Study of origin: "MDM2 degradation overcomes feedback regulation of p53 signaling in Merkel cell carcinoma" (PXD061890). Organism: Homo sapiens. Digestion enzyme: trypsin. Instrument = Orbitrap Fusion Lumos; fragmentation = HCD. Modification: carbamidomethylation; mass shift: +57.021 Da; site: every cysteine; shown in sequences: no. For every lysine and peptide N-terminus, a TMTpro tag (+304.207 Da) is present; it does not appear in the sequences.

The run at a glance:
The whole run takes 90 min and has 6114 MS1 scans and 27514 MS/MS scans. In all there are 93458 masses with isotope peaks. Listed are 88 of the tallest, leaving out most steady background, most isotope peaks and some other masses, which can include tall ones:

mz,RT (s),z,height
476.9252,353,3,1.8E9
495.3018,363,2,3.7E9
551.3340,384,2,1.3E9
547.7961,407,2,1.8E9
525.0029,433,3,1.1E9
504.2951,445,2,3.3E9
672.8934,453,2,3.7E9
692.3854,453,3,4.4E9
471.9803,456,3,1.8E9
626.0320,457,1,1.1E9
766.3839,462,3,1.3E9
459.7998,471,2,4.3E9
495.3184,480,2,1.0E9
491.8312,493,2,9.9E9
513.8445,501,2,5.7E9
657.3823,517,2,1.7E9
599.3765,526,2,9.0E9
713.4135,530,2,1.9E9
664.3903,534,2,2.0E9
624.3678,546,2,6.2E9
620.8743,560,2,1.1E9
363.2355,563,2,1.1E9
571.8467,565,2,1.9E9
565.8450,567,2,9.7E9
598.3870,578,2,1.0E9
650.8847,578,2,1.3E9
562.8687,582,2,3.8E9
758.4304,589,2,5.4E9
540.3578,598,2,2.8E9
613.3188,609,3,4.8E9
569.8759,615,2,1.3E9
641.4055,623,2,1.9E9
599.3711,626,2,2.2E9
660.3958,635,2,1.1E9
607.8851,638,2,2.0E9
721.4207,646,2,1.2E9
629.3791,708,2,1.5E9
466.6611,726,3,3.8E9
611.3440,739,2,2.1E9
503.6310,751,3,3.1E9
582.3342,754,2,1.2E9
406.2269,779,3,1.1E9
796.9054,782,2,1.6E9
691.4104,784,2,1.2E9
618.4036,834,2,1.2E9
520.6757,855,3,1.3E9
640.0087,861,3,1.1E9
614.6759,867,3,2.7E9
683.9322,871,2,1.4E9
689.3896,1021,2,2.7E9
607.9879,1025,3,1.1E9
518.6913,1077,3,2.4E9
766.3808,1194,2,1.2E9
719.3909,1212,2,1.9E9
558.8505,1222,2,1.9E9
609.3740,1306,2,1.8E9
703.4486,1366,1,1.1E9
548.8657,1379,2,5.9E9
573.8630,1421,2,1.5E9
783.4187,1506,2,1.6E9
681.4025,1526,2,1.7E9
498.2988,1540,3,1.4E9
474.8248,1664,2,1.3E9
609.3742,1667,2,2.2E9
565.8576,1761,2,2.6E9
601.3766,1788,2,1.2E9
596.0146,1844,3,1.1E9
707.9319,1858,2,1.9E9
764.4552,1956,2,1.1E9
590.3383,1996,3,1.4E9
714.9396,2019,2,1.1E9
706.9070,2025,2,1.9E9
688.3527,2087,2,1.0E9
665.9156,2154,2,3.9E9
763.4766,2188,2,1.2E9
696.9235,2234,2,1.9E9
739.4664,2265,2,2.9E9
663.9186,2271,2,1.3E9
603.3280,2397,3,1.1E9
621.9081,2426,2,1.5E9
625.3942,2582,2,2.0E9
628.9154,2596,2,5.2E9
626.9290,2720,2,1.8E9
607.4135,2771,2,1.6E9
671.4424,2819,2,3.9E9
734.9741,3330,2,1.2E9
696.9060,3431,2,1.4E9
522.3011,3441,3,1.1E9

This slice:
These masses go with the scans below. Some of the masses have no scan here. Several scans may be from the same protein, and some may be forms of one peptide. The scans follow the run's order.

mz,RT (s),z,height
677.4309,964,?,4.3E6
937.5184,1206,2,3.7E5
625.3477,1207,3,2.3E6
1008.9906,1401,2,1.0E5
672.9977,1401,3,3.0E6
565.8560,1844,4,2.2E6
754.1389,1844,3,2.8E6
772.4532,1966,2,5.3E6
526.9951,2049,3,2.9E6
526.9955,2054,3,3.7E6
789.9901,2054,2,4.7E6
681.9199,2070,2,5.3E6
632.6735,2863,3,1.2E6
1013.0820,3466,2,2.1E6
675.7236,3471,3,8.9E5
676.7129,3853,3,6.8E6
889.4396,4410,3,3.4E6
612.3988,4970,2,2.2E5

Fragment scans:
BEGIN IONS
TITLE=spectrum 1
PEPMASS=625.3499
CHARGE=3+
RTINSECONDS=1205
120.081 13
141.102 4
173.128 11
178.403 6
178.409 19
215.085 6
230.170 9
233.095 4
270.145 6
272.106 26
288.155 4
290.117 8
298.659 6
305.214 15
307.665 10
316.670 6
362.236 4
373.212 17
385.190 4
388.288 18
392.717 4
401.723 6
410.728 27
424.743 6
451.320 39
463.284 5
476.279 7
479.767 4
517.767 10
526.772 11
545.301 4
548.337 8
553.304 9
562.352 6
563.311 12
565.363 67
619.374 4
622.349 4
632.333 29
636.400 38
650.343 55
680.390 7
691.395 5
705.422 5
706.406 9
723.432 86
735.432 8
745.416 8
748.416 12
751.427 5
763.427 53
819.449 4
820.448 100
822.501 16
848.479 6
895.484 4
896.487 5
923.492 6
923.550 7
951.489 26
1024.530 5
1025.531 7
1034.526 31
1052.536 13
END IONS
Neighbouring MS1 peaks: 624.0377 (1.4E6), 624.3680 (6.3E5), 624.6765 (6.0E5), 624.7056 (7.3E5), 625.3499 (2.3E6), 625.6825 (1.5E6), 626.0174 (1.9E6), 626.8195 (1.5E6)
Peaks accounted for:
- y1+, 451.320
- y2+, 565.363
- y3+, 636.400
- y4+, 723.432
- y5+, 822.501
- y6+, 923.550
- b1+, 362.236
- b2+, 476.279
- b3+, 563.311
- b4+, 650.343
- b5+, 763.427
- b6+, 820.448
- b7+, 951.489
- b8+, 1052.536
- y2-NH3+, 548.337
- y3-NH3+, 619.374
- y4-H2O+, 705.422
- y4-NH3+, 706.406
- b3-H2O+, 545.301
- b4-H2O+, 632.333
- b5-H2O+, 745.416
- b8-H2O+, 1034.526
- a4+, 622.349
- a5+, 735.432
- a7+, 923.492
- int(MT-H2O), 215.085
- int(MT), 233.095
- int(SSL-H2O), 270.145
- int(GMT-H2O), 272.106
- int(SSL), 288.155
- int(GMT), 290.117
- cleaved tag, 305.214
Sequence: GNSSLGMTVSANK (0.99)
Protein: Multiple PDZ domain protein (MPDZ, O75970)

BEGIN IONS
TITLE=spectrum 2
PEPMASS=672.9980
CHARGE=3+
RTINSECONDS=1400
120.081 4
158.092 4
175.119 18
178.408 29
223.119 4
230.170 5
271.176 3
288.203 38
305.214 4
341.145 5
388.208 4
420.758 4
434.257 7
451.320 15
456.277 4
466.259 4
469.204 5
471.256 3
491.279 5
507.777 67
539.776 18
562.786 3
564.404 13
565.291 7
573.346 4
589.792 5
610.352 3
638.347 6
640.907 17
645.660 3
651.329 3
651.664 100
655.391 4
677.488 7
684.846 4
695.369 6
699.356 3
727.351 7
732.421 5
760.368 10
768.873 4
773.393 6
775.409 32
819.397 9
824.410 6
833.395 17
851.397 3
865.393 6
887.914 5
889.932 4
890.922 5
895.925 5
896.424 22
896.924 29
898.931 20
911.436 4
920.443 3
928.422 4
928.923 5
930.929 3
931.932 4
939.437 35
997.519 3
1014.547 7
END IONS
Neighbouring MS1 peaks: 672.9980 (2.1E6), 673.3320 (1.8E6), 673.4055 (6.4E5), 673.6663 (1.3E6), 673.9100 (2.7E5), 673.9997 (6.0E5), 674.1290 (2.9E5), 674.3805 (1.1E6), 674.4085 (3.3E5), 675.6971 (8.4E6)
Peaks accounted for:
- y1+, 175.119
- y2+, 288.203
- y6+, 775.409
- y6++, 388.208
- y7++, 466.259
- y8++, 539.776
- b1+, 434.257
- b2+, 491.279
- b3+, 638.347
- b4+, 695.369
- b5+, 824.410
- b6+, 939.437
- b12++, 865.393
- y1-NH3+, 158.092
- y2-NH3+, 271.176
- y8-CH4SO+, 1014.547
- y8-CH4SO++, 507.777
- a3+, 610.352
- a6+, 911.436
- parent-CH4SO+++, 651.664
- imm F, 120.081
- cleaved tag, 305.214
Sequence: EGFGEDM[Oxidation]RPFNELR (0.99)
Protein: Protein TANC1 (TANC1, Q9C0D5)

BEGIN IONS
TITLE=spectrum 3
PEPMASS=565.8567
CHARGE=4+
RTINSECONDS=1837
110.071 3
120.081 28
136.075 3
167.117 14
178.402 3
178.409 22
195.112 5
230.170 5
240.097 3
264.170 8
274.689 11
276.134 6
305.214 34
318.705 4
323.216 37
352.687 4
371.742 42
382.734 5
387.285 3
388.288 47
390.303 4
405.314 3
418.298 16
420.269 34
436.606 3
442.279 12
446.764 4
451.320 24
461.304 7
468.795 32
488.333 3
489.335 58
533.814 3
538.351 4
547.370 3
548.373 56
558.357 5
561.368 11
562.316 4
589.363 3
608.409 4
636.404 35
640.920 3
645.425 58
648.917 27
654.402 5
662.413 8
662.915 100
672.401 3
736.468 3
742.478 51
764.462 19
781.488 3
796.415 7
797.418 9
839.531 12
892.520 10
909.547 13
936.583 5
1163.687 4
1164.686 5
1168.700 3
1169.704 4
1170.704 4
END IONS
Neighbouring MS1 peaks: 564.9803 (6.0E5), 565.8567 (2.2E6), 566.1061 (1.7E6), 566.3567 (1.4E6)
Peaks accounted for:
- y1+, 451.320
- y2+, 548.373
- y2++, 274.689
- y3+, 645.425
- y3++, 323.216
- y4+, 742.478
- y4++, 371.742
- y5+, 839.531
- y5++, 420.269
- y6+, 936.583
- y6++, 468.795
- b1+, 418.298
- b2+, 489.335
- b3+, 636.404
- b4+, 764.462
- b5+, 892.520
- b6++, 662.915
- b6-NH3++, 654.402
- a1+, 390.303
- a3+, 608.409
- a4+, 736.468
- int(PP-CO), 167.117
- int(PP), 195.112
- int(FQ), 276.134
- int(QK), 561.368
- imm F, 120.081
- cleaved tag, 305.214
Sequence: LAFQQKPPPPPK (0.99)
Protein: ATP-dependent clpX-like chaperone, mitochondrial (CLPX, O76031)

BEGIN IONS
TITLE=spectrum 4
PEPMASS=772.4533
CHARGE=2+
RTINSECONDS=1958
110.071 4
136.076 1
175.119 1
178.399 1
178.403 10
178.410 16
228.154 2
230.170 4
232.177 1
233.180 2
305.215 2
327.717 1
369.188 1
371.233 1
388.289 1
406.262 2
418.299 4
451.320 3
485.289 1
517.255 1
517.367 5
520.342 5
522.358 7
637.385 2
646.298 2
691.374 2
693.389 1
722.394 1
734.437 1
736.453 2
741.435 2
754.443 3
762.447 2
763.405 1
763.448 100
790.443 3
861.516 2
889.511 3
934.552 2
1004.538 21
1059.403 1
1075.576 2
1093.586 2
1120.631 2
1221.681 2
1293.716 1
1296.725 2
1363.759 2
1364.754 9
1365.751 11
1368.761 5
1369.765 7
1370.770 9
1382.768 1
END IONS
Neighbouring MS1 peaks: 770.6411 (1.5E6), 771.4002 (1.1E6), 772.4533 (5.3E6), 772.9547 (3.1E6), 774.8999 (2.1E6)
Peaks accounted for:
- y1+, 451.320
- y2+, 522.358
- y3+, 637.385
- b1+, 418.299
- b2+, 517.367
- b7+, 1093.586
- b5-H2O+, 889.511
- b6-H2O+, 1004.538
- b7-H2O+, 1075.576
- parent-H2O++, 763.448
- cleaved tag, 305.215
Sequence: LVDFQDAK (0.90)
Protein: Serpin I2 (SERPINI2, O75830)

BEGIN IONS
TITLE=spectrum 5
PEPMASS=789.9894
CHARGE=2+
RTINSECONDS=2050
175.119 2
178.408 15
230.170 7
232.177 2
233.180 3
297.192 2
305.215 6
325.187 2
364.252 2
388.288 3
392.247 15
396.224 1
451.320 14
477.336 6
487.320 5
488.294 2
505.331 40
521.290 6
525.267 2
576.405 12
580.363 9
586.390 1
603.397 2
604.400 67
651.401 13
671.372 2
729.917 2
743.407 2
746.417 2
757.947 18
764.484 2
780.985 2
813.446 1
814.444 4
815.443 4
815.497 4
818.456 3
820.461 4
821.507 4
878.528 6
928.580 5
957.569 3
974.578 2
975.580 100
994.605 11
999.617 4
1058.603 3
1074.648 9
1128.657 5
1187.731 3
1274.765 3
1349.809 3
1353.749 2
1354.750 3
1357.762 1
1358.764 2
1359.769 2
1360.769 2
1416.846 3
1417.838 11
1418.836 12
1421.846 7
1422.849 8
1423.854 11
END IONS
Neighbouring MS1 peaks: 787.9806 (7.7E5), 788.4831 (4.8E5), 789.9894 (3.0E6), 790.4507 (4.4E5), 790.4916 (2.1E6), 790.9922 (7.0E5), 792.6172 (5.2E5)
Peaks accounted for:
- y1+, 451.320
- y2+, 580.363
- y3+, 651.401
- y4+, 764.484
- y5+, 821.507
- y6+, 878.528
- y7+, 975.580
- y7++, 488.294
- y8+, 1074.648
- y9+, 1187.731
- b1+, 392.247
- b2+, 505.331
- b3+, 604.400
- b6+, 815.497
- b7+, 928.580
- b8+, 999.617
- b9+, 1128.657
- y7-H2O+, 957.569
- b2-H2O+, 487.320
- b3-H2O+, 586.390
- a1+, 364.252
- a2+, 477.336
- a3+, 576.405
- parent-H2O++, 780.985
- int(PGGI), 325.187
- int(PGGIA), 396.224
- int(PGGIAE), 525.267
- cleaved tag, 305.215
Sequence: SLVPGGIAEK (0.99)
Protein: Multiple PDZ domain protein (MPDZ, O75970)

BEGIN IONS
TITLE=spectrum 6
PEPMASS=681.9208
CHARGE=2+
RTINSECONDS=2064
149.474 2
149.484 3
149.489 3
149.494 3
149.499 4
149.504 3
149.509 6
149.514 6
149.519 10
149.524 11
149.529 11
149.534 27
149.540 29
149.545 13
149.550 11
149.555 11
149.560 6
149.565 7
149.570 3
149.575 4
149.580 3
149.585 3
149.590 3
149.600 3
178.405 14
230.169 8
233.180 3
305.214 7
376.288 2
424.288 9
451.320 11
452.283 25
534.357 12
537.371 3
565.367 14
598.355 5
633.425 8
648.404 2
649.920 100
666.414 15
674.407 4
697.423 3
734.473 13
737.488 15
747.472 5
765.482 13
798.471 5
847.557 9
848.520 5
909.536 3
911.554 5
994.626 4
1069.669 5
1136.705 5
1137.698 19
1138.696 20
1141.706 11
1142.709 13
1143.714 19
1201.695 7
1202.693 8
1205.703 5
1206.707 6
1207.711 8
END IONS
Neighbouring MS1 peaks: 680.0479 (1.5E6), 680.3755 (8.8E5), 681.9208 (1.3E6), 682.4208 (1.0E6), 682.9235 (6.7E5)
Peaks accounted for: no ion series assigned
Sequence: no peptide assigned

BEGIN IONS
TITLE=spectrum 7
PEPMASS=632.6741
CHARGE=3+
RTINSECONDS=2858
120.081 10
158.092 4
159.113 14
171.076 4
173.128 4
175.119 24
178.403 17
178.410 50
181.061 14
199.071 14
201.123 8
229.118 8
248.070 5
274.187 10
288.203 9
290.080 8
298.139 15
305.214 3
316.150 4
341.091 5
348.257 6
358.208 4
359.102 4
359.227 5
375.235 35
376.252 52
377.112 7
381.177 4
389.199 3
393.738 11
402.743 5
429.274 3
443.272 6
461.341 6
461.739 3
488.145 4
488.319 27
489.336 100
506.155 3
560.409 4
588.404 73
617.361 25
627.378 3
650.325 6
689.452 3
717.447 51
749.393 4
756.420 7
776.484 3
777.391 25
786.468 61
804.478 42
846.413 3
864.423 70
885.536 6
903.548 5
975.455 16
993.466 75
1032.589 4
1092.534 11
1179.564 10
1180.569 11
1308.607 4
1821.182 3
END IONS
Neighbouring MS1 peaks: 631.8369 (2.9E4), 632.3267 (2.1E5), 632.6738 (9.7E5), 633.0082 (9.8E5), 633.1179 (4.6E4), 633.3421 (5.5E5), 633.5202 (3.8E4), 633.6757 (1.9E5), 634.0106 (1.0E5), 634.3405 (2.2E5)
Peaks accounted for:
- y1+, 175.119
- y2+, 288.203
- y3+, 375.235
- y4+, 488.319
- y5+, 617.361
- y6+, 777.391
- y6++, 389.199
- y7+, 864.423
- y8+, 993.466
- y9+, 1092.534
- y10+, 1179.564
- y11+, 1308.607
- b1+, 376.252
- b2+, 489.336
- b3+, 588.404
- b4+, 717.447
- b5+, 804.478
- b6+, 903.548
- b7+, 1032.589
- y1-NH3+, 158.092
- y3-NH3+, 358.208
- y7-H2O+, 846.413
- y8-H2O+, 975.455
- b5-H2O+, 786.468
- b6-H2O+, 885.536
- a1+, 348.257
- a2+, 461.341
- a3+, 560.409
- a4+, 689.452
- a5+, 776.484
- int(IS-CO), 173.128
- int(IS), 201.123
- int(VE), 229.118
- int(SC), 248.070
- int(CE), 290.080
- int(VES-H2O), 298.139
- int(VES), 316.150
- int(ESC-H2O), 359.102
- int(ESC), 377.112
- int(ESCE), 506.155
- cleaved tag, 305.214
- y10+ M+1, 1180.569
Sequence: AIVESVESCEISLR (0.99)
Protein: Actin-like protein 8 (ACTL8, Q9H568)

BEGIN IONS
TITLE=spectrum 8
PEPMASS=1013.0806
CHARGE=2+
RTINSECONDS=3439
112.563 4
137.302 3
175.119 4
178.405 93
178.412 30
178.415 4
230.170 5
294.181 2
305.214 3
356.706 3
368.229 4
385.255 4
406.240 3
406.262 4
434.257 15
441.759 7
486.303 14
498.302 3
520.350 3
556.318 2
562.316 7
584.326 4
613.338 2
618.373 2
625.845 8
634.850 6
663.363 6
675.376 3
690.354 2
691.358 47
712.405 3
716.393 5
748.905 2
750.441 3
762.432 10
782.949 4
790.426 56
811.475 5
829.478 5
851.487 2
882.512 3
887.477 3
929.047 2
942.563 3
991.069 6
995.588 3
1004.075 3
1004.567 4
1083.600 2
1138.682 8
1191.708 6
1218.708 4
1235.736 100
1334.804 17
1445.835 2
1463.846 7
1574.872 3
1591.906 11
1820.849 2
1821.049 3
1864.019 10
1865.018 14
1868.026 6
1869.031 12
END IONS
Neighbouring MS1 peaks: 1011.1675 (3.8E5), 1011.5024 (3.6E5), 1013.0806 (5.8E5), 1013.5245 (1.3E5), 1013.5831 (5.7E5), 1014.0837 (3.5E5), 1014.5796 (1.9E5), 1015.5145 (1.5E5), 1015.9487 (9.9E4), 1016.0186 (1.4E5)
Peaks accounted for:
- y1+, 175.119
- y3+, 385.255
- y4+, 486.303
- y6+, 716.393
- y7+, 829.478
- y8+, 942.563
- y10+, 1138.682
- y11+, 1235.736
- y11++, 618.373
- y12+, 1334.804
- y13+, 1463.846
- y14+, 1591.906
- b1+, 434.257
- b2+, 562.316
- b3+, 691.358
- b4+, 790.426
- b5+, 887.477
- b7+, 1083.600
- y3-NH3+, 368.229
- y7-H2O+, 811.475
- y7-H2O++, 406.240
- y11-NH3+, 1218.708
- y13-H2O+, 1445.835
- y14-NH3+, 1574.872
- a1+, 406.262
- a3+, 663.363
- a4+, 762.432
- parent-H2O++, 1004.075
- parent-NH3++, 1004.567
- int(VPP), 294.181
- int(PPVII), 520.350
- cleaved tag, 305.214
Sequence: EQEVPPVIITETPLR (0.99)
Protein: Actin-like protein 8 (ACTL8, Q9H568)

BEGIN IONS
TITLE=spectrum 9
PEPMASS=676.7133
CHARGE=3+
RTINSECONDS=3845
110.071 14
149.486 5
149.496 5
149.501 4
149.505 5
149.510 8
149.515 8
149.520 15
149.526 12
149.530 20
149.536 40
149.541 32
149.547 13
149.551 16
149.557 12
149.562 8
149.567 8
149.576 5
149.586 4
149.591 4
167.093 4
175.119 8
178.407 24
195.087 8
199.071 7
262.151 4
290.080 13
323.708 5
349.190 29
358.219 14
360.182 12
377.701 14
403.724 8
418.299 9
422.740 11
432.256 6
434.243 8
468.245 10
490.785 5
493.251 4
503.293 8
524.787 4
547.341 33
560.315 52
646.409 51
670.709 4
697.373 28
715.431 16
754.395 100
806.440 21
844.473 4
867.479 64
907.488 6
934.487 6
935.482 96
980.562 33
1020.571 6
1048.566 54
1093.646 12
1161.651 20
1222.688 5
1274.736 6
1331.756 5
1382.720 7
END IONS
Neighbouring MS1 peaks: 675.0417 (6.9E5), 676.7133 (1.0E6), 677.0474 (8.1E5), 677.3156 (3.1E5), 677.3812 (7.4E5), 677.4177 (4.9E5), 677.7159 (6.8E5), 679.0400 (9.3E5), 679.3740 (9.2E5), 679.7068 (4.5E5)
Peaks accounted for:
- y1+, 175.119
- y2+, 262.151
- y4+, 432.256
- y5+, 503.293
- y6+, 560.315
- y7+, 697.373
- y7++, 349.190
- y8+, 754.395
- y8++, 377.701
- y9+, 867.479
- y9++, 434.243
- y10+, 980.562
- y10++, 490.785
- y11+, 1093.646
- y12+, 1222.688
- y13+, 1382.720
- b1+, 418.299
- b2+, 547.341
- b3+, 646.409
- b4+, 806.440
- b5+, 935.482
- b6+, 1048.566
- b7+, 1161.651
- b8+, 1274.736
- b9+, 1331.756
- a5+, 907.488
- a6+, 1020.571
- parent-H2O+++, 670.709
- int(GH-CO), 167.093
- int(GH), 195.087
- int(CE), 290.080
- imm H, 110.071
Sequence: LEVCELLLGHGAAVSR (0.99)
Protein: Protein TANC1 (TANC1, Q9C0D5)

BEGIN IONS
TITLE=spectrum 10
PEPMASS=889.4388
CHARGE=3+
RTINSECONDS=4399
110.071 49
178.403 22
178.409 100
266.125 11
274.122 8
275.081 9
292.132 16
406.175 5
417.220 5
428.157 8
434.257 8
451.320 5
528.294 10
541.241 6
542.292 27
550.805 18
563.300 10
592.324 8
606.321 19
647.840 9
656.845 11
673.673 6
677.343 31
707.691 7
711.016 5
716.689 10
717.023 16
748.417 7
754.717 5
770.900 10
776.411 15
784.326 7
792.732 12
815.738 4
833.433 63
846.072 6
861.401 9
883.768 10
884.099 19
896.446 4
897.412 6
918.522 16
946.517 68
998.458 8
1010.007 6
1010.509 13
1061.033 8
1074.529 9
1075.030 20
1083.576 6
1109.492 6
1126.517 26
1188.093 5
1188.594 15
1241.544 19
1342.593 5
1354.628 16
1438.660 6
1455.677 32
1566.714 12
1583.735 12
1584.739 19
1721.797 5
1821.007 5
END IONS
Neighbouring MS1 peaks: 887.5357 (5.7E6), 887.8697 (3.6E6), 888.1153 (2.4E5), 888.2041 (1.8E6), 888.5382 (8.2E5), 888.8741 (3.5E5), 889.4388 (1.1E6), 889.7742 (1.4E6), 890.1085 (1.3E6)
Peaks accounted for:
- y2+, 292.132
- y3+, 406.175
- y6+, 784.326
- y7+, 897.412
- y8+, 998.458
- y9+, 1126.517
- y10+, 1241.544
- y11+, 1354.628
- y12+, 1455.677
- y13+, 1583.735
- b1+, 434.257
- b2+, 563.300
- b3+, 677.343
- b4+, 776.411
- b5+, 833.433
- b6+, 946.517
- b7+, 1083.576
- b7++, 542.292
- b8++, 606.321
- b9++, 656.845
- b11++, 770.900
- b16++, 1074.529
- b18++, 1188.093
- y2-H2O+, 274.122
- y9-NH3+, 1109.492
- y12-NH3+, 1438.660
- y13-NH3+, 1566.714
- b9-H2O++, 647.840
- a4+, 748.417
- a6+, 918.522
- parent-NH3+++, 883.768
- int(HQ), 266.125
- int(NC), 275.081
- imm H, 110.071
- parent-NH3+++ M+1, 884.099
- b16++ M+1, 1075.030
- y13+ M+1, 1584.739
Sequence: EENVGLHQTLDQTLNELNCI and a sodium ion in place of a proton (+21.982 Da), position not fixed by the fragments (0.90)
Protein: Tropomyosin alpha-4 chain (TPM4, P67936)

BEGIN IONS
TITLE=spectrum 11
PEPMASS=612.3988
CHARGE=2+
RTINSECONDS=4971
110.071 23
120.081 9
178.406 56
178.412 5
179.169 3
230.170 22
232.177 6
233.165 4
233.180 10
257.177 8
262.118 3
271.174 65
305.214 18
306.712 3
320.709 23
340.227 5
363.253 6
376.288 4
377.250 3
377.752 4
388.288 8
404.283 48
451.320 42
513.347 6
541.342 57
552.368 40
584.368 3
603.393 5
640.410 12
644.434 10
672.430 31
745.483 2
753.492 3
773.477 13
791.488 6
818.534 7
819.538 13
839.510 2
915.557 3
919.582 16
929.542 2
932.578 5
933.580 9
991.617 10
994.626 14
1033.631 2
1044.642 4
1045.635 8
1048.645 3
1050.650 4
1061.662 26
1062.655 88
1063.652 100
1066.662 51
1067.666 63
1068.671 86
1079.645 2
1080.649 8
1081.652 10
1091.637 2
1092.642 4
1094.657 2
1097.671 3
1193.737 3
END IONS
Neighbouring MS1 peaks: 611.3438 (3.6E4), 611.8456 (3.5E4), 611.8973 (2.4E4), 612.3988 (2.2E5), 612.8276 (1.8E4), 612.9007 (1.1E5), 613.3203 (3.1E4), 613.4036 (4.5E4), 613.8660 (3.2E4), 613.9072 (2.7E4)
Peaks accounted for: no ion series assigned
Sequence: unidentified

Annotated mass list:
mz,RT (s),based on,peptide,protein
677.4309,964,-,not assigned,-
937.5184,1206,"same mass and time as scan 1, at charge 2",GNSSLGMTVSANK,MPDZ
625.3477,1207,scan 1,GNSSLGMTVSANK,MPDZ
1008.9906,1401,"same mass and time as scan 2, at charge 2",EGFGEDM[Oxidation]RPFNELR,TANC1
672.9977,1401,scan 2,EGFGEDM[Oxidation]RPFNELR,TANC1
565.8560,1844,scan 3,LAFQQKPPPPPK,CLPX
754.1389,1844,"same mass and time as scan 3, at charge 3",LAFQQKPPPPPK,CLPX
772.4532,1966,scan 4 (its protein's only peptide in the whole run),LVDFQDAK,SERPINI2 (rests on one peptide)
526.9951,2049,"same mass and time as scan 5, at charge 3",SLVPGGIAEK,MPDZ
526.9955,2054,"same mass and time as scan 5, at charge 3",SLVPGGIAEK,MPDZ
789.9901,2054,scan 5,SLVPGGIAEK,MPDZ
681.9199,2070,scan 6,not assigned,-
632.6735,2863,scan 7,AIVESVESCEISLR,ACTL8
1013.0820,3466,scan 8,EQEVPPVIITETPLR,ACTL8
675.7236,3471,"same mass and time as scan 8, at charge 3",EQEVPPVIITETPLR,ACTL8
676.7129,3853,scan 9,LEVCELLLGHGAAVSR,TANC1
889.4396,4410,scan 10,EENVGLHQTLDQTLNELNCI with a sodium ion in place of a proton (+21.982 Da); the site is not settled,TPM4
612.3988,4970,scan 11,not assigned,-

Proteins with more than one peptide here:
- Scans 1 and 5: 2 peptides of Multiple PDZ domain protein (MPDZ, O75970). These scans cover residues 732-741 and 1014-1026 of its 2070 residues.
- Scans 2 and 9: 2 peptides of Protein TANC1 (TANC1, Q9C0D5). These scans cover residues 1092-1107 and 1322-1335 of its 1861 residues.
- Scans 7 and 8: 2 peptides of Actin-like protein 8 (ACTL8, Q9H568). These scans cover residues 92-106 and 275-288 of its 366 residues.